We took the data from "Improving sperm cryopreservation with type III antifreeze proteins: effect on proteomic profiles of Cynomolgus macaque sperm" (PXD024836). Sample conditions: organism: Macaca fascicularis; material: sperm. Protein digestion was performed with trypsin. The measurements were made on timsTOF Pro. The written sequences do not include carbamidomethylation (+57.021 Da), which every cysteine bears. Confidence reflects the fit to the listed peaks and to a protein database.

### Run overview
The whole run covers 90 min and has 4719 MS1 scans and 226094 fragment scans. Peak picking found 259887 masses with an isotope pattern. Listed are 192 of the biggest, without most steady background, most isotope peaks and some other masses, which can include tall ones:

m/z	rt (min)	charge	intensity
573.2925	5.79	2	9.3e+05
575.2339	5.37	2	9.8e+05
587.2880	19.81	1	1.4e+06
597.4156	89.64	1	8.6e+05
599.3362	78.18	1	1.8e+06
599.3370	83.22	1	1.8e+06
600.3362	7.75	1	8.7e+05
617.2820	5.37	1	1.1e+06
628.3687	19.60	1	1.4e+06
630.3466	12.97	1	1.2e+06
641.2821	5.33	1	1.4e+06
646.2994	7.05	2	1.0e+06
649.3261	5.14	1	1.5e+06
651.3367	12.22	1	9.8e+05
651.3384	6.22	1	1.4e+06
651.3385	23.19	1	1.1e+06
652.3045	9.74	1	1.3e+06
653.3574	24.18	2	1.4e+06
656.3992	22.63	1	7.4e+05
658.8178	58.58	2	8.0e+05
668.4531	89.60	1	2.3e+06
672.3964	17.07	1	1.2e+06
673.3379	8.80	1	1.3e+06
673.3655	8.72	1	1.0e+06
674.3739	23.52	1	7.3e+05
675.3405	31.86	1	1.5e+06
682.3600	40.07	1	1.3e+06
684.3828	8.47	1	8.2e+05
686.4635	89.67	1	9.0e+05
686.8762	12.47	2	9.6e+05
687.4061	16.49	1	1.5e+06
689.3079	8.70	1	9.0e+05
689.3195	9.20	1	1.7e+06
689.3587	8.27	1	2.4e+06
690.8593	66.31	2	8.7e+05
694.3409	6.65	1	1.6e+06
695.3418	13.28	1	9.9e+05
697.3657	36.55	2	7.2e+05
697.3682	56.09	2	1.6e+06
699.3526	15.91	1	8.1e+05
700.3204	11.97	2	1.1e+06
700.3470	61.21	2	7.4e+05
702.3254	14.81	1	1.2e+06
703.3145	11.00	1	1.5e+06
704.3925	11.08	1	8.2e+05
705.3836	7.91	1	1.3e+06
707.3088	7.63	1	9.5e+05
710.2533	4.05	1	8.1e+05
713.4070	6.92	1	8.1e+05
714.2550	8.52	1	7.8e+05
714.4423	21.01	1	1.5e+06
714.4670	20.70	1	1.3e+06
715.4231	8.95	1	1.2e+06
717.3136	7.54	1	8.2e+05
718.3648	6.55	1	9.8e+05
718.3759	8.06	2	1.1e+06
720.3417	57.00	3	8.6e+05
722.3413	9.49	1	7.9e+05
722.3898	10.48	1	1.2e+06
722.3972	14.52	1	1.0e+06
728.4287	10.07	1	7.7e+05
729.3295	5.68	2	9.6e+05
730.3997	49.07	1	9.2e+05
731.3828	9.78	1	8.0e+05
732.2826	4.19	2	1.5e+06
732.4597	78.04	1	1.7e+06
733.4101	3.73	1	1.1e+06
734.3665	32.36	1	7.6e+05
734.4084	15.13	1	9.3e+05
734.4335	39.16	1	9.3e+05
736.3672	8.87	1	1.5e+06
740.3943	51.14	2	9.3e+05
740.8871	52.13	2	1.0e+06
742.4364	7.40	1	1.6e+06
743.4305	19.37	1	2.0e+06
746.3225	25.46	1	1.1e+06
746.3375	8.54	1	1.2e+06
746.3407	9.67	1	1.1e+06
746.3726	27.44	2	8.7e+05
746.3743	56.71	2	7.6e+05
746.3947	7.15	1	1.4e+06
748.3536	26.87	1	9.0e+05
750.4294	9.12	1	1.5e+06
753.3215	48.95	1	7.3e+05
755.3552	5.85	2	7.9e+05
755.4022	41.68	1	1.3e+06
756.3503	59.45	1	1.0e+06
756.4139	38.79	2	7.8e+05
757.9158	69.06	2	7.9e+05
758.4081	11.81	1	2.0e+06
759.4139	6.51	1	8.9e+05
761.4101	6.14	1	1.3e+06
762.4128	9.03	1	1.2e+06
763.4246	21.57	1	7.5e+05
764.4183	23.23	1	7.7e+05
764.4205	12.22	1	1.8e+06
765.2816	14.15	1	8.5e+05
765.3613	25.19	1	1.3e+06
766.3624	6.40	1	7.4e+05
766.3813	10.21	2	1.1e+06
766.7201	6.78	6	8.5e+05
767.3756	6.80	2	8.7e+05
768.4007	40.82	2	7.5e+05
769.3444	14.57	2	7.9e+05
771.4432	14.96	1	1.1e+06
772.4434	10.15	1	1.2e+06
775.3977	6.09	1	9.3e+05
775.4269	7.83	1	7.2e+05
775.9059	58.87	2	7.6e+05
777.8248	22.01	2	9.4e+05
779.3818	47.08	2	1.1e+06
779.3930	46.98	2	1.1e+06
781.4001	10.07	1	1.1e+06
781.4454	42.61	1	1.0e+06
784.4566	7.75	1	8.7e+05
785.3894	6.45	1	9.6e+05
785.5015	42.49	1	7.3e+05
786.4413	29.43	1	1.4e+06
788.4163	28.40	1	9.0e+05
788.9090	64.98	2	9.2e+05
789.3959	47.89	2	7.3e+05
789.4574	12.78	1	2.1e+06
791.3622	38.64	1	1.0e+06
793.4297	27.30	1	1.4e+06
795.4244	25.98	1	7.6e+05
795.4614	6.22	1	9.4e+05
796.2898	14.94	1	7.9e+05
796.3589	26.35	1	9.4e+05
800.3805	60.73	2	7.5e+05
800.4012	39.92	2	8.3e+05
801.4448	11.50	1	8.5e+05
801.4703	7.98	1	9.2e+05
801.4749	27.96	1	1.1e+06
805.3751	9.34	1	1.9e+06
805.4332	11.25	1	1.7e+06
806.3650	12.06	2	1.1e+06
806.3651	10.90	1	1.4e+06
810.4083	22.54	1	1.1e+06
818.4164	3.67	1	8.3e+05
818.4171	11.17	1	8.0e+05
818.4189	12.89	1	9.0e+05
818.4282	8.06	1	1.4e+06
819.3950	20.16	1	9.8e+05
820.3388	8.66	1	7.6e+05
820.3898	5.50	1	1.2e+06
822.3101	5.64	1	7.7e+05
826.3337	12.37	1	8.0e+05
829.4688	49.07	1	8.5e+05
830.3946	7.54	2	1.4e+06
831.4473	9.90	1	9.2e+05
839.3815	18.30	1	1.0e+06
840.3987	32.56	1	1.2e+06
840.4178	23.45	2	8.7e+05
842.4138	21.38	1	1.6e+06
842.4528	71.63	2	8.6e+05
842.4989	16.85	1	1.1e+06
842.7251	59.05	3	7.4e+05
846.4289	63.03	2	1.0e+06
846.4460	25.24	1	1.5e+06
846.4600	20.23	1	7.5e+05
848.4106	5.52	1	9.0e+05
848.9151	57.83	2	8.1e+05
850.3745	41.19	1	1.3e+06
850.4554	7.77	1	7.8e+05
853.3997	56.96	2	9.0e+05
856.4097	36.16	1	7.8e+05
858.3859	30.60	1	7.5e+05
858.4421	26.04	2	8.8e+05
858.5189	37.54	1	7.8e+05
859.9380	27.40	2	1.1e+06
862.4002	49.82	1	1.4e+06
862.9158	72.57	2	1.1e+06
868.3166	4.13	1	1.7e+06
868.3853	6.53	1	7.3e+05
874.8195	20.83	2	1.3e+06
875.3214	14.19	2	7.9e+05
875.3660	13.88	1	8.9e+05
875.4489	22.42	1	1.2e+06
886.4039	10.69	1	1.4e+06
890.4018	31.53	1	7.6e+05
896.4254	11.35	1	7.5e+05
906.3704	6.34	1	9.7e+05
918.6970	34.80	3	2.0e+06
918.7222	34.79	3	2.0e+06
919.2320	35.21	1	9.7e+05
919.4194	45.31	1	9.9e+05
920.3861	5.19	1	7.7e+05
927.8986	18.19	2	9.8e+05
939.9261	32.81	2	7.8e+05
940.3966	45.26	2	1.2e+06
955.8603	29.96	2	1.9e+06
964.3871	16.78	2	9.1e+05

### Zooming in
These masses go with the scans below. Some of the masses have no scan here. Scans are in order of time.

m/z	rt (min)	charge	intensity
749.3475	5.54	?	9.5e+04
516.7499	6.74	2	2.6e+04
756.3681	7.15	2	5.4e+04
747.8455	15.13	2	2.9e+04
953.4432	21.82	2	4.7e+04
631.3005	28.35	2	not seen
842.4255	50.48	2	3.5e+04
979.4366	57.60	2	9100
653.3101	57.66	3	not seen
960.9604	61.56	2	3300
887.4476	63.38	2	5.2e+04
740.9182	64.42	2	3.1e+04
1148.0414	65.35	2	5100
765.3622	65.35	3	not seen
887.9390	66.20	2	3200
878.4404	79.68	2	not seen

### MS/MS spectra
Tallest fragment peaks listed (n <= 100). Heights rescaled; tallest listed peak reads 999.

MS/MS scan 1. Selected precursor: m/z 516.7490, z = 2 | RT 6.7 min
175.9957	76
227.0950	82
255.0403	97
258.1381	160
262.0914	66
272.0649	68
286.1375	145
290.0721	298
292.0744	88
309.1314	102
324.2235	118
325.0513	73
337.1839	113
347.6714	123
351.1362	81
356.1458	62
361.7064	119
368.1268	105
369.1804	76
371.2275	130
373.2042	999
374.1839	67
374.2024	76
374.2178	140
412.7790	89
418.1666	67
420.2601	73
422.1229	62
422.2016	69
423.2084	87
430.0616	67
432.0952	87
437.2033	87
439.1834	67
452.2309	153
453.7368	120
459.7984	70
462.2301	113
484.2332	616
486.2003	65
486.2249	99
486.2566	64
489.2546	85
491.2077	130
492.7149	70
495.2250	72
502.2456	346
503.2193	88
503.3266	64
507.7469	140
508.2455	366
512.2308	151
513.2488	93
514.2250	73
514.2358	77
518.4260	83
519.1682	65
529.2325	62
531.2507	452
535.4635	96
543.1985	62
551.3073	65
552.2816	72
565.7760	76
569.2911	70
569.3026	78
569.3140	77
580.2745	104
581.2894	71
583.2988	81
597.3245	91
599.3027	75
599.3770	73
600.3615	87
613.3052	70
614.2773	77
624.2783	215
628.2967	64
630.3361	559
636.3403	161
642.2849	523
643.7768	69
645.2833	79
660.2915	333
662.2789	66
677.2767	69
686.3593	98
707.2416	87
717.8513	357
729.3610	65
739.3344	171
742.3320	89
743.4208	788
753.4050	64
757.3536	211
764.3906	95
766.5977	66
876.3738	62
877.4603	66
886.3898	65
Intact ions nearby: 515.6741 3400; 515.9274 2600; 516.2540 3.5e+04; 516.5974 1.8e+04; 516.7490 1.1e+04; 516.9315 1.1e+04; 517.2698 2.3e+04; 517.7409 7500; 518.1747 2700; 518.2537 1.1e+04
Rank 1: ECLKEPEK
Confidence in the match: 99%
Runners-up: none close
Fragment assignments:
* 258.1381 = y2-H2O+
* 272.0649 = b2-H2O+
* 290.0721 = b2+
* 371.2275 = internal LKE
* 373.2042 = y3+
* 452.2309 = y7++
* 484.2332 = y4-H2O+
* 502.2456 = y4+
* 507.7469 = precursor-H2O++
* 508.2455 = precursor-NH3++
* 513.2488 = b4-H2O+
* 514.2358 = b4-NH3+
* 531.2507 = b4+
* 613.3052 = y5-NH3+
* 630.3361 = y5+
* 642.2849 = b5-H2O+
* 660.2915 = b5+
* 739.3344 = b6-H2O+
* 743.4208 = y6+
* 757.3536 = b6+
* 886.3898 = b7+

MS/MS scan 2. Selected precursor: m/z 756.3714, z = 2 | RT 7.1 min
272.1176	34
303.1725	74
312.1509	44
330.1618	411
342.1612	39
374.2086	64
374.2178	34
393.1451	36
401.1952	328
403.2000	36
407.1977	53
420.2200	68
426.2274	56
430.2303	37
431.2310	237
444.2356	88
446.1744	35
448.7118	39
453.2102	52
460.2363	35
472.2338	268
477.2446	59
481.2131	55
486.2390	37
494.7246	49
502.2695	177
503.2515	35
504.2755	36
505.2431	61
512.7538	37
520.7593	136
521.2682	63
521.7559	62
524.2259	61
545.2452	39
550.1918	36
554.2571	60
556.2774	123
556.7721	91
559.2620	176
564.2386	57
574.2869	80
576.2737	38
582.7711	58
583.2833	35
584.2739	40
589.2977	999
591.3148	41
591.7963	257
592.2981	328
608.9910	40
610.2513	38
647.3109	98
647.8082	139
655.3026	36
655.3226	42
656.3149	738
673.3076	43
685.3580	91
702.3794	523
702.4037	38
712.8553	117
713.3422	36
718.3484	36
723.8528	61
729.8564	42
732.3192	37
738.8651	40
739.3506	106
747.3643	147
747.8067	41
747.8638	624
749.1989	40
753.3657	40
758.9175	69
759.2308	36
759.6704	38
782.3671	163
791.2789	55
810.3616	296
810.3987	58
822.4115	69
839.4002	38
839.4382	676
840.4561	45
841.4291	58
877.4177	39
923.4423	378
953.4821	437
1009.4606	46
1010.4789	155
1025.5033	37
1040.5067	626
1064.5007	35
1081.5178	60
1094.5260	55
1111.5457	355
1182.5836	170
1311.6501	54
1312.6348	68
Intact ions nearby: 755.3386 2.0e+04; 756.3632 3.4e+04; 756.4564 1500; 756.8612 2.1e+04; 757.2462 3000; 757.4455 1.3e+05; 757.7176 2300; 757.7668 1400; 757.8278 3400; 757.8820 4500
Rank 1: SIEAASNHISAGAQR
Confidence in the match: 99%
Runners-up: none close
Fragment assignments:
* 303.1725 = y2+
* 312.1509 = b3-H2O+
* 330.1618 = b3+
* 374.2086 = y3+
* 401.1952 = b4+
* 420.2200 = y8++
* 431.2310 = y4+
* 472.2338 = b5+
* 477.2446 = y9++
* 502.2695 = y5+
* 520.7593 = y10++
* 556.2774 = y11++
* 559.2620 = b6+
* 583.2833 = y12-NH3++
* 589.2977 = y6+
* 591.7963 = y12++
* 592.2981 = y12++ isotope
* 647.3109 = y13-H2O++
* 647.8082 = y13-NH3++
* 655.3026 = b7-H2O+
* 656.3149 = y13++
* 673.3076 = b7+
* 685.3580 = y7-NH3+
* 702.3794 = y7+
* 712.8553 = y14++
* 747.3643 = precursor-H2O++
* 747.8638 = precursor-NH3++
* 782.3671 = a8+
* 810.3616 = b8+
* 822.4115 = y8-NH3+
* 839.4382 = y8+
* 923.4423 = b9+
* 953.4821 = y9+
* 1010.4789 = b10+
* 1040.5067 = y10+
* 1064.5007 = b11-NH3+
* 1081.5178 = b11+
* 1094.5260 = y11-NH3+
* 1111.5457 = y11+
* 1182.5836 = y12+

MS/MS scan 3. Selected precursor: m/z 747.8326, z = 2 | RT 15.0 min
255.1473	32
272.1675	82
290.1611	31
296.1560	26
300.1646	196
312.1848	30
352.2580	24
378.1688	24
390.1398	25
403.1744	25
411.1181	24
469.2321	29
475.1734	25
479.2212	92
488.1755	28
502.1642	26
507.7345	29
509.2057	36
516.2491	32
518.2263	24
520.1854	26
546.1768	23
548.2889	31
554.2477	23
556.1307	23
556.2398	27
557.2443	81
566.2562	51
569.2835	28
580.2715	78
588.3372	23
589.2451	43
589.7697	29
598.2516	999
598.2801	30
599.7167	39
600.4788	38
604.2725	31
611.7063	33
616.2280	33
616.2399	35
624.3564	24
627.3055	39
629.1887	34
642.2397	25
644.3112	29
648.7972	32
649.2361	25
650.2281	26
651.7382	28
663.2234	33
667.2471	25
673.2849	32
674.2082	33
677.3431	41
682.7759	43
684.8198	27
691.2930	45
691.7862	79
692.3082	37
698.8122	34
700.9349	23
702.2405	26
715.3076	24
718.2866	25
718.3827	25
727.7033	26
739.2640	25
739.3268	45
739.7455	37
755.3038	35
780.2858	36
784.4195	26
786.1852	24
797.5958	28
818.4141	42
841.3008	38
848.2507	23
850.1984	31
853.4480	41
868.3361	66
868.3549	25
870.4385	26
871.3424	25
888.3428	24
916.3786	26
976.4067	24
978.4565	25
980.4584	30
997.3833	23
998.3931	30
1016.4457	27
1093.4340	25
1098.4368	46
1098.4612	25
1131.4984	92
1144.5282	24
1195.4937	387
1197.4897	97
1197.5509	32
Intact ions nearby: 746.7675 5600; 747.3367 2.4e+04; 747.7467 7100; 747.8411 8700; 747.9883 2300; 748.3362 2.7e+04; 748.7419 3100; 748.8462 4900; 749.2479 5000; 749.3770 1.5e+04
Rank 1: IWPTECQTGQM[Oxidation]K
Confidence in the match: 99%
Runners-up: none close
Fragment assignments:
* 272.1675 = a2+
* 300.1646 = b2+
* 390.1398 = internal CQT
* 479.2212 = y4+
* 488.1755 = internal PTEC
* 566.2562 = y10-CH4SO++
* 580.2715 = y5+
* 589.2451 = y10-H2O++
* 598.2516 = y10++
* 627.3055 = b5+
* 682.7759 = y11-NH3++
* 691.2930 = y11++
* 739.3268 = precursor-NH3++
* 868.3549 = y7+
* 997.3833 = y8+
* 1016.4457 = b8+
* 1098.4612 = y9+
* 1131.4984 = y10-CH4SO+
* 1195.4937 = y10+

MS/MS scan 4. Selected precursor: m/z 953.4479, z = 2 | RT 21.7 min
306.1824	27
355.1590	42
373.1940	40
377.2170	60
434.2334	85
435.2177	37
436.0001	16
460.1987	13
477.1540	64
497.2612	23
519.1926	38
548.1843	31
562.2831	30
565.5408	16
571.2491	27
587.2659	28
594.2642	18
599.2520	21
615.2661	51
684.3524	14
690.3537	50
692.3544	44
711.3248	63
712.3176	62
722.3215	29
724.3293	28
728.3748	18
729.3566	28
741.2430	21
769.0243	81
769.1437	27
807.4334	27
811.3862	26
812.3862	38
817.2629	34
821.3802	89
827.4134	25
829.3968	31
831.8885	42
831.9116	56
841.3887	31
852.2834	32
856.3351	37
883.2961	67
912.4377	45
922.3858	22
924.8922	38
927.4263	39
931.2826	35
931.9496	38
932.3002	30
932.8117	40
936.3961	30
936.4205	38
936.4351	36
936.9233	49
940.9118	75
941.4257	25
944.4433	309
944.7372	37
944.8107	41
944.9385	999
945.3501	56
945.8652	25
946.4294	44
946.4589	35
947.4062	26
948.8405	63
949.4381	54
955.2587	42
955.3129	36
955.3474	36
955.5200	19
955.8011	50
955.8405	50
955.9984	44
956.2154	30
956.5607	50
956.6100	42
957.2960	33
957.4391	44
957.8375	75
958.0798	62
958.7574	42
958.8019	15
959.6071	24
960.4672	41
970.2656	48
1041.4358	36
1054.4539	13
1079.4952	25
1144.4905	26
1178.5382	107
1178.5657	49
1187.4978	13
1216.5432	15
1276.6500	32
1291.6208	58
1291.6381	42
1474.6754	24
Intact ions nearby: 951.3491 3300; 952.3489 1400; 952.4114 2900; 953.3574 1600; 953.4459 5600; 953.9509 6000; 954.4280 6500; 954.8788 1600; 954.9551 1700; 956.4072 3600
Rank 1: QDKDQLTQQMQQGTTR
Confidence in the match: 99%
Runners-up: none close
Fragment assignments:
* 355.1590 = b3-NH3+
* 377.2170 = y3+
* 434.2334 = y4+
* 562.2831 = y5+
* 615.2661 = b5+
* 690.3537 = y6+
* 711.3248 = b6-NH3+
* 811.3862 = b7-H2O+
* 812.3862 = b7-NH3+
* 821.3802 = y7+
* 829.3968 = b7+
* 831.9116 = y14++
* 944.4433 = precursor-H2O++
* 944.9385 = precursor-NH3++
* 949.4381 = y8+
* 1178.5657 = y10+
* 1216.5432 = b10+
* 1291.6381 = y11+

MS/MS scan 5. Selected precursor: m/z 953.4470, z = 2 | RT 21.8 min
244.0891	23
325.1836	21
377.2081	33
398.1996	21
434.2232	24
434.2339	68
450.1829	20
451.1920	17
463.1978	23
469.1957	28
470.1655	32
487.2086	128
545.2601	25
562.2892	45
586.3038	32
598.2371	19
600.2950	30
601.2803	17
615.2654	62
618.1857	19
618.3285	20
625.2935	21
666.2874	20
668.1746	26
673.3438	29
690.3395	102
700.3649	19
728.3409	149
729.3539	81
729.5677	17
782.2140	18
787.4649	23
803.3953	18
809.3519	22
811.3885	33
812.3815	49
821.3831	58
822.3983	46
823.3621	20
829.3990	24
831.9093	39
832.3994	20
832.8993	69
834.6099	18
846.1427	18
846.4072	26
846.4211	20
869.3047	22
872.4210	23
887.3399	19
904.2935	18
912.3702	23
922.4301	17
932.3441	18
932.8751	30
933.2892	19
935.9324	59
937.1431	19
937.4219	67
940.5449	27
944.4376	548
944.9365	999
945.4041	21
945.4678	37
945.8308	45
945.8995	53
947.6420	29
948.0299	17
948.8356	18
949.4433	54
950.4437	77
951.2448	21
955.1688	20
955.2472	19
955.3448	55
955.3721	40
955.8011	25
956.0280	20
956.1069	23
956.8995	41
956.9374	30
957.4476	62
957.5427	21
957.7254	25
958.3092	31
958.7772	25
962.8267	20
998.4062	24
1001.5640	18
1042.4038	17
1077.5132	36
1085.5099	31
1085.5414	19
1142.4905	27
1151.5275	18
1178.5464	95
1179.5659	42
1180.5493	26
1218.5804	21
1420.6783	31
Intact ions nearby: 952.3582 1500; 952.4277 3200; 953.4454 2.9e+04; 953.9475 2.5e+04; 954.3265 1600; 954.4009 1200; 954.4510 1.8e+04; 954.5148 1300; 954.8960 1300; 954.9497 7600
Same precursor as scan 4 and at about the same time. The peaks in common include that scan's y3+, y4+, y5+, y6+, y7+, y8+, y10+ and y14++.
Rank 1: QDKDQLTQQMQQGTTR
Confidence in the match: 99%
Runners-up: none close
Fragment assignments:
* 244.0891 = b2+
* 377.2081 = y3+
* 434.2339 = y4+
* 469.1957 = b4-H2O+
* 487.2086 = b4+
* 545.2601 = y5-NH3+
* 562.2892 = y5+
* 598.2371 = b5-NH3+
* 615.2654 = b5+
* 690.3395 = y6+
* 728.3409 = b6+
* 811.3885 = b7-H2O+
* 812.3815 = b7-NH3+
* 821.3831 = y7+
* 829.3990 = b7+
* 831.9093 = y14++
* 944.4376 = precursor-H2O++
* 944.9365 = precursor-NH3++
* 949.4433 = y8+
* 957.4476 = b8+
* 1077.5132 = y9+
* 1085.5099 = b9+
* 1178.5464 = y10+

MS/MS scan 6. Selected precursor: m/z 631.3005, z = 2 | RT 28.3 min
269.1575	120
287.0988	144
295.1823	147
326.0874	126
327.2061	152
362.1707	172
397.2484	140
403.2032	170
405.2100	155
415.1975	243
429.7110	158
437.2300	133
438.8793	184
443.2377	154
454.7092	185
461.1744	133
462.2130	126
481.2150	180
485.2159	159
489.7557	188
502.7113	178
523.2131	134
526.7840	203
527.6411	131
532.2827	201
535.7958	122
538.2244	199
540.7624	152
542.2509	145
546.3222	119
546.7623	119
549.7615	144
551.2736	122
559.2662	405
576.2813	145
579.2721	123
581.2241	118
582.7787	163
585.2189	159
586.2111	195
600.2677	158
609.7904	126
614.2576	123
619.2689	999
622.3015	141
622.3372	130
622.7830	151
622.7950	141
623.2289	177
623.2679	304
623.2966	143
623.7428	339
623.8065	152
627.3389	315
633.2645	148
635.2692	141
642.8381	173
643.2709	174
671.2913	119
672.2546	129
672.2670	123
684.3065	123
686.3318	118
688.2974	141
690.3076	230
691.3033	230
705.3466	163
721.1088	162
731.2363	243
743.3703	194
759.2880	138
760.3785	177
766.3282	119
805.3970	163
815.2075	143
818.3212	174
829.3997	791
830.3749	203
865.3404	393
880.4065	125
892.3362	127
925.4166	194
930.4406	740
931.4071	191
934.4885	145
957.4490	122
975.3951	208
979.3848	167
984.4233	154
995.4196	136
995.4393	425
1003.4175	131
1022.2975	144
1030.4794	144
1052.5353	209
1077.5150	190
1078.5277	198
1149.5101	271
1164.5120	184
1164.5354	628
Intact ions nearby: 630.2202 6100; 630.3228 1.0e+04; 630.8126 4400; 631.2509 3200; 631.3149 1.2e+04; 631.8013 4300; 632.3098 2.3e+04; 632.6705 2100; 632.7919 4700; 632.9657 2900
Rank 1: PSFTSDTEHLK
Confidence in the match: 99%
Runners-up: none close
Fragment assignments:
* 397.2484 = y3+
* 415.1975 = b4-H2O+
* 582.7787 = y10++
* 622.3015 = precursor-H2O++
* 622.7950 = precursor-NH3++
* 623.2966 = precursor-NH3++ isotope
* 627.3389 = y5+
* 635.2692 = b6+
* 829.3997 = y7+
* 865.3404 = b8+
* 930.4406 = y8+
* 984.4233 = b9-H2O+
* 1077.5150 = y9+
* 1078.5277 = y9+ isotope
* 1164.5354 = y10+

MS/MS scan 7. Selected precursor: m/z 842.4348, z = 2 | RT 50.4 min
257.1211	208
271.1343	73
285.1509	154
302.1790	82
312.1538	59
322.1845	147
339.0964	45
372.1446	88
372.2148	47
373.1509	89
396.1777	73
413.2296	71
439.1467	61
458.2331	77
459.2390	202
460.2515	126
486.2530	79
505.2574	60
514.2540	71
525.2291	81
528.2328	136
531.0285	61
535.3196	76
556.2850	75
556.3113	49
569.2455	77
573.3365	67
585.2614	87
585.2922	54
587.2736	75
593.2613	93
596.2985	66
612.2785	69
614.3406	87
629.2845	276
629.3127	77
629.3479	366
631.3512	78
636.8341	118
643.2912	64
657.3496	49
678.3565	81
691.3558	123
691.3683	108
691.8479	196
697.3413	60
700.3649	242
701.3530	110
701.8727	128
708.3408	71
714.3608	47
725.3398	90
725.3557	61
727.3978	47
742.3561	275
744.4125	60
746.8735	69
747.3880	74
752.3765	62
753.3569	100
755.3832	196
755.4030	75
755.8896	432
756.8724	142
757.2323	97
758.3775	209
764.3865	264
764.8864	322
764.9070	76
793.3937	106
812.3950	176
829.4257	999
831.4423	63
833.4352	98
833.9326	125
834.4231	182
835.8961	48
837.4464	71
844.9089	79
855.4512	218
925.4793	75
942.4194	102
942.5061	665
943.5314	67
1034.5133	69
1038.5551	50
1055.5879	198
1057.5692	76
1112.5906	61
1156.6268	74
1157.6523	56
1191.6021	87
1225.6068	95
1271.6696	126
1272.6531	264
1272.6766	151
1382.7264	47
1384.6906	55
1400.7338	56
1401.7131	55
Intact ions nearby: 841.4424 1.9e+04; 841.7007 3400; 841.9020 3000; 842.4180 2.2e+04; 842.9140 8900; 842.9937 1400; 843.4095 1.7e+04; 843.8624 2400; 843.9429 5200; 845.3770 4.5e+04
Rank 1: GVQQDTILAEGLHFR
Confidence in the match: 99%
Runners-up: none close
Fragment assignments:
* 257.1211 = internal QQ
* 285.1509 = b3+
* 322.1845 = y2+
* 396.1777 = b4-NH3+
* 459.2390 = y3+
* 528.2328 = b5+
* 629.2845 = b6+
* 629.3479 = y5+
* 691.3683 = y12-H2O++
* 691.8479 = y12-NH3++
* 700.3649 = y12++
* 725.3398 = b7-NH3+
* 742.3561 = b7+
* 746.8735 = b14-NH3++
* 755.3832 = b14++
* 755.8896 = y13-NH3++
* 758.3775 = y6+
* 764.3865 = y13++
* 764.8864 = y13++ isotope
* 812.3950 = y7-NH3+
* 829.4257 = y7+
* 833.4352 = precursor-H2O++
* 833.9326 = precursor-NH3++
* 837.4464 = b8-H2O+
* 855.4512 = b8+
* 925.4793 = y8-NH3+
* 942.5061 = y8+
* 1038.5551 = y9-NH3+
* 1055.5879 = y9+
* 1156.6268 = y10+
* 1271.6696 = y11+
* 1272.6766 = y11+ isotope

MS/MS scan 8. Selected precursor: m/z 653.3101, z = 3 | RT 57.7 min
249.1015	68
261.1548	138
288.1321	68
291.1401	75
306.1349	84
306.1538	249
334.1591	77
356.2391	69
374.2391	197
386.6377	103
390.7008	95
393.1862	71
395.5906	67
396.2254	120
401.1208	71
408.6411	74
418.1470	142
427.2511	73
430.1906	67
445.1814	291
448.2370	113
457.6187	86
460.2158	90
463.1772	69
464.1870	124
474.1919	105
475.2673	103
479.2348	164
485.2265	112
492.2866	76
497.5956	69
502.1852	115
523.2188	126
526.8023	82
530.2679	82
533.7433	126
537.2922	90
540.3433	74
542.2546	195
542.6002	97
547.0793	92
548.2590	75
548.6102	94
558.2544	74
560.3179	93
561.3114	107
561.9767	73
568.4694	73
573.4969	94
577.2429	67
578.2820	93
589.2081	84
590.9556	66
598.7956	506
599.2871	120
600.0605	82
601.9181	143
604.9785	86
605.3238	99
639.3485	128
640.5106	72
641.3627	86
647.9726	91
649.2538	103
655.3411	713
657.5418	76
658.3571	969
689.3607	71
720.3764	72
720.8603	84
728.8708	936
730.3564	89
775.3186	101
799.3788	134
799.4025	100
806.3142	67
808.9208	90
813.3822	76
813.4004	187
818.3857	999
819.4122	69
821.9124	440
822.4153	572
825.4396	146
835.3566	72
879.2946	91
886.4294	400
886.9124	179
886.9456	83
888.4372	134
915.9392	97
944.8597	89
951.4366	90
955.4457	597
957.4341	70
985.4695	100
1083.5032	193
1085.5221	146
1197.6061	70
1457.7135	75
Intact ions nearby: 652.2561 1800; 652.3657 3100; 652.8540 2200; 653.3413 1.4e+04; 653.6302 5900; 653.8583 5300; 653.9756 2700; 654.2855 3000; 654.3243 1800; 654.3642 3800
Rank 1: GEEWFILQHCPTWVR
Confidence in the match: 99%
Runners-up: none close
Fragment assignments:
* 261.1548 = internal FI
* 288.1321 = internal TW
* 374.2391 = internal FIL
* 474.1919 = a4+
* 492.2866 = internal ILQH
* 502.1852 = b4+
* 533.7433 = y8-NH3++
* 542.2546 = y8++
* 560.3179 = internal WFIL
* 561.3114 = y4+
* 598.7956 = y9++
* 649.2538 = b5+
* 655.3411 = y10++
* 658.3571 = y5+
* 728.8708 = y11++
* 813.4004 = y12-NH3++
* 818.3857 = y6+
* 821.9124 = y12++
* 822.4153 = y12++ isotope
* 886.4294 = y13++
* 955.4457 = y7+
* 985.4695 = b8-H2O+
* 1083.5032 = y8+

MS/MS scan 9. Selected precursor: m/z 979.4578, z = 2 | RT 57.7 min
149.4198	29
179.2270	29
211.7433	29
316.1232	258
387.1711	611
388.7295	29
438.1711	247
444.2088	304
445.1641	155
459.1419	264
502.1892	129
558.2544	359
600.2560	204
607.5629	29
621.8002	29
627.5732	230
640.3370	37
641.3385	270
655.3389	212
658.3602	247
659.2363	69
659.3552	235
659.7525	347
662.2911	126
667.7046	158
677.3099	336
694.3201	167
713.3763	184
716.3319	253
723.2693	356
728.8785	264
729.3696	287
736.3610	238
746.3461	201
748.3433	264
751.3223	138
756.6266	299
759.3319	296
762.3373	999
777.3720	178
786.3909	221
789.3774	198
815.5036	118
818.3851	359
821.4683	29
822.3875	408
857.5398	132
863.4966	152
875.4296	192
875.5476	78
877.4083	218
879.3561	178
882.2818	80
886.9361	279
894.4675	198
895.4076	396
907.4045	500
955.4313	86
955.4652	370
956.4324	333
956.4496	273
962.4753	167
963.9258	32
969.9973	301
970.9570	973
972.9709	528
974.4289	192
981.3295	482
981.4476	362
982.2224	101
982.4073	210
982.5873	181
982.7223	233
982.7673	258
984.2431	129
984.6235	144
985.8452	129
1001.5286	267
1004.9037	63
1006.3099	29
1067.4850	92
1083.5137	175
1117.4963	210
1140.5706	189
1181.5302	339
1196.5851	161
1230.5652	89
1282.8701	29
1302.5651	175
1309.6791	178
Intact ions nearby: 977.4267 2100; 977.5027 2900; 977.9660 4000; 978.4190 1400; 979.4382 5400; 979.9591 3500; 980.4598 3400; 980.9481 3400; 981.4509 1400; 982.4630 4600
Same neutral mass as scan 8, at another charge and at about the same time. The peaks in common include that scan's b4+, y5+, y6+, y7+, y8+, y10++ and y11++.
Rank 1: GEEWFILQHCPTWVR
Confidence in the match: 99%
Runners-up: none close
Fragment assignments:
* 502.1892 = b4+
* 641.3385 = y5-NH3+
* 655.3389 = y10++
* 658.3602 = y5+
* 728.8785 = y11++
* 762.3373 = b6+
* 818.3851 = y6+
* 875.4296 = b7+
* 955.4652 = y7+
* 970.9570 = precursor-NH3++
* 1083.5137 = y8+
* 1196.5851 = y9+
* 1309.6791 = y10+

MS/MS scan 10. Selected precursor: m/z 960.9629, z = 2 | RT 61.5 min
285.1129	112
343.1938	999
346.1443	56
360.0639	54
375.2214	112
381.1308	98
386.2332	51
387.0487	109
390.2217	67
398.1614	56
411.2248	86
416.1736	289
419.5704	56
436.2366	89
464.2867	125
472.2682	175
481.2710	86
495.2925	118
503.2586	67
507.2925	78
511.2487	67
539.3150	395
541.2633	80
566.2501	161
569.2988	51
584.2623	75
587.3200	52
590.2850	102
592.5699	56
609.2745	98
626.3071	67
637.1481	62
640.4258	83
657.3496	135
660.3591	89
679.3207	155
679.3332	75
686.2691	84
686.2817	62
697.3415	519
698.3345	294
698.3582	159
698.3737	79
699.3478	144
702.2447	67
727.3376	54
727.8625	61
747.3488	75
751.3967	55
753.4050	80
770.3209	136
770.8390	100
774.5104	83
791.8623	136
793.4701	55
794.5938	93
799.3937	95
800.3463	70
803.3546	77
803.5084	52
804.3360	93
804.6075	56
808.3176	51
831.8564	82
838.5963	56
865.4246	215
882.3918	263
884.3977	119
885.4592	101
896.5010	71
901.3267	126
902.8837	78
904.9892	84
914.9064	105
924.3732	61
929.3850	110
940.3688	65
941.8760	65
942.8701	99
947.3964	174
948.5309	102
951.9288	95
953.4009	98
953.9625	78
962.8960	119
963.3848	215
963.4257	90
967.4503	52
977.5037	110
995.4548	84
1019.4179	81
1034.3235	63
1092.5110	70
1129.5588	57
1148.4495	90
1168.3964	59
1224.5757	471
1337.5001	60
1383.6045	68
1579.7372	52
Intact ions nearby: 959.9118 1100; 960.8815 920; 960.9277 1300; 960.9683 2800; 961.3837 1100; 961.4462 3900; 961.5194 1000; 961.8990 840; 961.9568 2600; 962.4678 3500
Rank 1: ESQAPALPAQEEMPVPLGG
Confidence in the match: 90%
Runners-up: none close
Fragment assignments:
* 343.1938 = y4+
* 398.1614 = b4-H2O+
* 416.1736 = b4+
* 539.3150 = y6+
* 566.2501 = b6-H2O+
* 584.2623 = b6+
* 679.3332 = b7-H2O+
* 686.2691 = internal PAQEEM
* 697.3415 = b7+
* 799.3937 = y8+
* 865.4246 = b9+
* 1224.5757 = y12+

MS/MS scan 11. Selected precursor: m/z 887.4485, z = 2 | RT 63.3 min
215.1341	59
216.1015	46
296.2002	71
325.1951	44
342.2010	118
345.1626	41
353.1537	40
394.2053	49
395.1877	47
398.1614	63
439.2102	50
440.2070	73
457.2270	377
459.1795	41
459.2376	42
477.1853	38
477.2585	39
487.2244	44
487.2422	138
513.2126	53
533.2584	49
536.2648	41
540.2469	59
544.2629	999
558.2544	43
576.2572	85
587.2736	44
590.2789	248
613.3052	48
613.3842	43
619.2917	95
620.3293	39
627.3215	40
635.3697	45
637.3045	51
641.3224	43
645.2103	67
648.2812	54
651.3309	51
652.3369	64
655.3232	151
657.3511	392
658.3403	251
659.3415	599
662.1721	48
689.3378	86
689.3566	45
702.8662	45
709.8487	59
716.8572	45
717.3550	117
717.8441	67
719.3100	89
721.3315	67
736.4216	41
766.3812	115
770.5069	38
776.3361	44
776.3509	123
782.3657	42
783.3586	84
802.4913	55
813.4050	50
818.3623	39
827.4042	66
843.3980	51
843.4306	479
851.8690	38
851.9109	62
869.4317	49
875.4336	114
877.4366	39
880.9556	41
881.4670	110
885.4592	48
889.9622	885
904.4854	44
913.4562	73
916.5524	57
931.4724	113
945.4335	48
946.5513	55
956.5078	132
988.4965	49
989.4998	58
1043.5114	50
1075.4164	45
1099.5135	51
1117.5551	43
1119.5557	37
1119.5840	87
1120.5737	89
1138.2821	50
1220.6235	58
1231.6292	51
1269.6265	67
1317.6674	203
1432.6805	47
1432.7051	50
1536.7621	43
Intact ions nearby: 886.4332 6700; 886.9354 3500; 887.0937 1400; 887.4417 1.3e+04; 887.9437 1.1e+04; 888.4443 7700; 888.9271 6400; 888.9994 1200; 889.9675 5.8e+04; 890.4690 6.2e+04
Rank 1: EIVDPTYLWIGPNEK
Confidence in the match: 99%
Runners-up: none close
Fragment assignments:
* 215.1341 = a2+
* 342.2010 = b3+
* 398.1614 = internal GPNE
* 439.2102 = b4-H2O+
* 457.2270 = b4+
* 487.2422 = y4+
* 536.2648 = b5-H2O+
* 544.2629 = y5+
* 637.3045 = b6-H2O+
* 655.3232 = b6+
* 657.3511 = y6+
* 659.3415 = y11++
* 716.8572 = y12++
* 766.3812 = y13++
* 843.4306 = y7+
* 913.4562 = b8-H2O+
* 931.4724 = b8+
* 956.5078 = y8+
* 1117.5551 = b9+
* 1119.5840 = y9+
* 1220.6235 = y10+
* 1269.6265 = b11-H2O+
* 1317.6674 = y11+
* 1432.7051 = y12+

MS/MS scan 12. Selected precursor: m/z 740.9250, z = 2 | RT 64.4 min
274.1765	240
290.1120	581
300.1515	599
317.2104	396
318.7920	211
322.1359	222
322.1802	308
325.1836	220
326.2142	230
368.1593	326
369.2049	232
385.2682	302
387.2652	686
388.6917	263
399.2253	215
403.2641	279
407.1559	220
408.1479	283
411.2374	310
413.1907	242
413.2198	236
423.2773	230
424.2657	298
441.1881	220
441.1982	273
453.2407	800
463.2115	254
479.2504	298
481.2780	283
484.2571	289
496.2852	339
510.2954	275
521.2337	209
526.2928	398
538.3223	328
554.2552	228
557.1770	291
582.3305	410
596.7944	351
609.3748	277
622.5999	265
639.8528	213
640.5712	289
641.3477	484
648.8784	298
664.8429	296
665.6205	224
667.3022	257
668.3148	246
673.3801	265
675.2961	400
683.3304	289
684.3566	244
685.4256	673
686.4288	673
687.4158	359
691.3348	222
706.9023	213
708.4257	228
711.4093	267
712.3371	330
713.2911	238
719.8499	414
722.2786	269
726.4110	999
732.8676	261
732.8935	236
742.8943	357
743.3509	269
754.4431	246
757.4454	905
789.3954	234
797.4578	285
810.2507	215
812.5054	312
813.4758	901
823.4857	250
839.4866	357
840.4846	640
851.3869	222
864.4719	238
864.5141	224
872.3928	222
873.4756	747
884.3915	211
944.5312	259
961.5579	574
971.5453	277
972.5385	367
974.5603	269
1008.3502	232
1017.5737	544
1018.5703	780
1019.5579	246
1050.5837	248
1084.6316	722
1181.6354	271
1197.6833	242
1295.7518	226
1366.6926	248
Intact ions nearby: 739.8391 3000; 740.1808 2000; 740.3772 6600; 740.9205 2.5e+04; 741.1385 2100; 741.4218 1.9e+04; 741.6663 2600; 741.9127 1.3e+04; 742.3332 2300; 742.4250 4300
Rank 1: WPLIVDAQLQGIK
Confidence in the match: 90%
Runners-up: none close
Fragment assignments:
* 609.3748 = b5+
* 686.4288 = y6+
* 757.4454 = y7+
* 971.5453 = y9+
* 1018.5703 = b9-H2O+
* 1019.5579 = b9-NH3+
* 1084.6316 = y10+

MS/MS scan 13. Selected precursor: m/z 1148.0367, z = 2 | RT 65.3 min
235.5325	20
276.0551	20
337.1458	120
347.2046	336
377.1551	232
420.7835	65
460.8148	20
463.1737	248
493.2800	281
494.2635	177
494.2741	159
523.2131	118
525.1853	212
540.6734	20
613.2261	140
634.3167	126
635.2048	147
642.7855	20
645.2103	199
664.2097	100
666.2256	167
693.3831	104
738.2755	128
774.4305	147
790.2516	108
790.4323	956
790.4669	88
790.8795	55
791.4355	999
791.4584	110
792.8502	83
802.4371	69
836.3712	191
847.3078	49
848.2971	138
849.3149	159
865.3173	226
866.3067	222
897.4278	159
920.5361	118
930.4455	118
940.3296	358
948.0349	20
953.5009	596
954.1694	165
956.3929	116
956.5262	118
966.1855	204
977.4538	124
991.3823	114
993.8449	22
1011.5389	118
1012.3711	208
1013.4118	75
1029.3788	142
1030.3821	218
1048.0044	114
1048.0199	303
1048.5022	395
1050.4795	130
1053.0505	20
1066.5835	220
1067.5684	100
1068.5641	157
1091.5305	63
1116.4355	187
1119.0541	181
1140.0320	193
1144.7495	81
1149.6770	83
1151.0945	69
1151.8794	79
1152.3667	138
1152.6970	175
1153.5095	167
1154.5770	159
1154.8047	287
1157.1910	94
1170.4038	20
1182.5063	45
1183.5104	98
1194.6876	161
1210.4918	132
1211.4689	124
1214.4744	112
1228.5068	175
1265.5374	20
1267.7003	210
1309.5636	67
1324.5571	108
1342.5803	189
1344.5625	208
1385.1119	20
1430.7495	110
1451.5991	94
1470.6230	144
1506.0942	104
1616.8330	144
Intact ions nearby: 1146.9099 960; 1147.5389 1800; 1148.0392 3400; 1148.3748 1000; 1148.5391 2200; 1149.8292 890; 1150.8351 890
Rank 1: not identified

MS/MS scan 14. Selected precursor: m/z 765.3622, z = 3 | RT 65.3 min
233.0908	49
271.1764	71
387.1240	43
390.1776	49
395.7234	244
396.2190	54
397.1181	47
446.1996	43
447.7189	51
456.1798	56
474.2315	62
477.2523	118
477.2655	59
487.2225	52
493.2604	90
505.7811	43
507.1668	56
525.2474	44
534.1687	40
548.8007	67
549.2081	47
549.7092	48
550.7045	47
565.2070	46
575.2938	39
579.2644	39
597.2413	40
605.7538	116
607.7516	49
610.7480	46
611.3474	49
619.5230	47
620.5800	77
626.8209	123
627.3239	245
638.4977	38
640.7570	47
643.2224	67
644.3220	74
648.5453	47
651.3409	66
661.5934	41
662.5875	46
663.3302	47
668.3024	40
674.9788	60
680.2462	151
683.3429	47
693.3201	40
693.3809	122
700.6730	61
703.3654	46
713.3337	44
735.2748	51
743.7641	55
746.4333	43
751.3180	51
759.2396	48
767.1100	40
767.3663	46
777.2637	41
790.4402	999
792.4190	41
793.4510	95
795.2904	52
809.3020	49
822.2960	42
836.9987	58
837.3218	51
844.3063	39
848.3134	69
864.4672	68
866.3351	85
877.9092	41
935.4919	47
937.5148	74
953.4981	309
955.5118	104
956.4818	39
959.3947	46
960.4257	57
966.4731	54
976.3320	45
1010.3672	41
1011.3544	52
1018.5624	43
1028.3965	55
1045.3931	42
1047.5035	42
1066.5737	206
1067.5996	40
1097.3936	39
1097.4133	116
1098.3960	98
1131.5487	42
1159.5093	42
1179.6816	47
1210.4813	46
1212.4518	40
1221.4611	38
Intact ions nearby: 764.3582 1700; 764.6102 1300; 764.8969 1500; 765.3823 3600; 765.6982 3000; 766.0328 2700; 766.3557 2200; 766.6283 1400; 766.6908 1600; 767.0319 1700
Rank 1: SNYGEEGGAYSLLYPTVFAQK
Confidence in the match: 90%
Runners-up: none close
Fragment assignments:
* 395.7234 = y7++
* 477.2523 = y8++
* 477.2655 = internal YSLL
* 534.1687 = b5-NH3+
* 680.2462 = b6+
* 693.3809 = y6+
* 777.2637 = b8-NH3+
* 790.4402 = y7+
* 848.3134 = b9-NH3+
* 935.4919 = y8-H2O+
* 953.4981 = y8+
* 956.4818 = y18-H2O++
* 1010.3672 = b10-H2O+
* 1011.3544 = b10-NH3+
* 1028.3965 = b10+
* 1066.5737 = y9+
* 1097.4133 = b11-H2O+
* 1098.3960 = b11-NH3+
* 1179.6816 = y10+
* 1210.4813 = b12-H2O+

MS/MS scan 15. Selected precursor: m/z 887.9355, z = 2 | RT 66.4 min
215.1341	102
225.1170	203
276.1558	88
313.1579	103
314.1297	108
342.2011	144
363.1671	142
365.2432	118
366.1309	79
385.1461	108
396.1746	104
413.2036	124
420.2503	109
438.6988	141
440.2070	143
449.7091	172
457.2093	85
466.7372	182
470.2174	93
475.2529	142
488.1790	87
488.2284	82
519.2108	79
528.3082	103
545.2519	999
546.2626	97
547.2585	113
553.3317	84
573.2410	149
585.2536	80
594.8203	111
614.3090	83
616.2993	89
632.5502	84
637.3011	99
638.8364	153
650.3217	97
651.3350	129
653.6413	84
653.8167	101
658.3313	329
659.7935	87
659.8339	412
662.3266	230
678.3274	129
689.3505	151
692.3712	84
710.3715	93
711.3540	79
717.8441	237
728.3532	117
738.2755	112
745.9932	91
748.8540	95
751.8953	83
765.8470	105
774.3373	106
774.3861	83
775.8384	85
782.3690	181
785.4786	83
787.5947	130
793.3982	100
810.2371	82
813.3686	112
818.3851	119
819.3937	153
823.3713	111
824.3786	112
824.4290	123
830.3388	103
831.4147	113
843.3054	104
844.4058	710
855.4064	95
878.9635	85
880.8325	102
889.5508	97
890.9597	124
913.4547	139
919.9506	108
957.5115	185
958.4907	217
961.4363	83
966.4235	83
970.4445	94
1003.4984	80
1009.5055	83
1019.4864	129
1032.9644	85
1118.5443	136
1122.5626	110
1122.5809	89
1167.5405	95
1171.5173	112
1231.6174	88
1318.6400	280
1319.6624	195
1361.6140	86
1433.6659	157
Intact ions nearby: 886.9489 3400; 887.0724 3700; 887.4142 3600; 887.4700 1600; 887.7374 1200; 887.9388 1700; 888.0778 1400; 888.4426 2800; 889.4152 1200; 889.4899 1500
Compared with scan 11, this peptide measures about 0.97 Da heavier. Shared peaks include that scan's b3+. Moved by the same mass, divided by the ion's charge: that scan's y4+ to 488.2284, y6+ to 658.3313, y7+ to 844.4058, y11+ to 1318.6400, y11++ to 659.8339.
Rank 1: EIVDPTYLWIGPN[Deamidated]EK
Confidence in the match: 95%
Runners-up: none close
Fragment assignments:
* 215.1341 = a2+
* 225.1170 = b2-H2O+
* 276.1558 = y2+
* 314.1297 = internal DPT
* 342.2011 = b3+
* 470.2174 = y4-H2O+
* 475.2529 = internal PTYL
* 488.2284 = y4+
* 545.2519 = y5+
* 637.3011 = b6-H2O+
* 651.3350 = y11-NH3++
* 658.3313 = y6+
* 659.8339 = y11++
* 818.3851 = b7+
* 844.4058 = y7+
* 913.4547 = b8-H2O+
* 957.5115 = y8+
* 1318.6400 = y11+
* 1433.6659 = y12+

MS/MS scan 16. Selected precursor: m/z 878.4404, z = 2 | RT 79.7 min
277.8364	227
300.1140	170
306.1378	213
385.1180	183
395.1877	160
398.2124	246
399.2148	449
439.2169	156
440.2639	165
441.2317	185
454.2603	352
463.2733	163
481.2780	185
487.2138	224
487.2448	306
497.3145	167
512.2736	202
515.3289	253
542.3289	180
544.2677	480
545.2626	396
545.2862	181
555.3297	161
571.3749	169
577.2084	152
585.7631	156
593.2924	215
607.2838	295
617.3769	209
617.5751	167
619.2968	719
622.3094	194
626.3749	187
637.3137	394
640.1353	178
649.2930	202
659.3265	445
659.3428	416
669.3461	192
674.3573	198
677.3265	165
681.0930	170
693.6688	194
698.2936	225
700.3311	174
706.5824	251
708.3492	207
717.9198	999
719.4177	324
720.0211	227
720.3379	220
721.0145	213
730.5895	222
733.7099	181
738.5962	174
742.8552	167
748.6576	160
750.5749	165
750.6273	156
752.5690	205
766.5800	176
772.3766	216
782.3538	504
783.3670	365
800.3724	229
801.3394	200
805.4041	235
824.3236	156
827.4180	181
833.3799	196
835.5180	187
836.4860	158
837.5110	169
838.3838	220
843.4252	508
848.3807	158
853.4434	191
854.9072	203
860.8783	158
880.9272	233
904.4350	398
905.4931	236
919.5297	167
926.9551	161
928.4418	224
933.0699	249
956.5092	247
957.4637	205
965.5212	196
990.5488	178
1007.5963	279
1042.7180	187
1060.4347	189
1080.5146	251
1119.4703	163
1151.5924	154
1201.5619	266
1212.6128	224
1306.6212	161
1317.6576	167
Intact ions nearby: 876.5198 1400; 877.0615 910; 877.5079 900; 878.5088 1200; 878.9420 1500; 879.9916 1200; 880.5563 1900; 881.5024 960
Rank 1: [Glu->pyro-Glu]-EIVDPTYLWIGPNEK
Confidence in the match: 40%
Runners-up: anything else, probability 60%
Fragment assignments:
* 439.2169 = b4+
* 487.2448 = y4+
* 544.2677 = y5+
* 619.2968 = b6-H2O+
* 637.3137 = b6+
* 659.3428 = y11++
* 708.3492 = y12-NH3++
* 772.3766 = a7+
* 782.3538 = b7-H2O+
* 800.3724 = b7+
* 843.4252 = y7+
* 956.5092 = y8+
* 1212.6128 = b10+
* 1317.6576 = y11+

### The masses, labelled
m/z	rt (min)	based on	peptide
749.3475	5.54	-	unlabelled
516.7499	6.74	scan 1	ECLKEPEK
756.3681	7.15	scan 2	SIEAASNHISAGAQR
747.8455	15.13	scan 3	IWPTECQTGQM[Oxidation]K
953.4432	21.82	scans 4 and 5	QDKDQLTQQMQQGTTR
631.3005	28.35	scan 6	PSFTSDTEHLK
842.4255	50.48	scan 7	GVQQDTILAEGLHFR
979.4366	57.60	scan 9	GEEWFILQHCPTWVR
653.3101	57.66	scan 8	GEEWFILQHCPTWVR
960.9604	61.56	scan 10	ESQAPALPAQEEMPVPLGG
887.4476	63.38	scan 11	EIVDPTYLWIGPNEK
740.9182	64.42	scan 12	WPLIVDAQLQGIK
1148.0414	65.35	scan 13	unlabelled
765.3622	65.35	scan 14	SNYGEEGGAYSLLYPTVFAQK
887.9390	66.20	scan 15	EIVDPTYLWIGPN[Deamidated]EK
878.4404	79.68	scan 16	[Glu->pyro-Glu]-EIVDPTYLWIGPNEK (only a guess)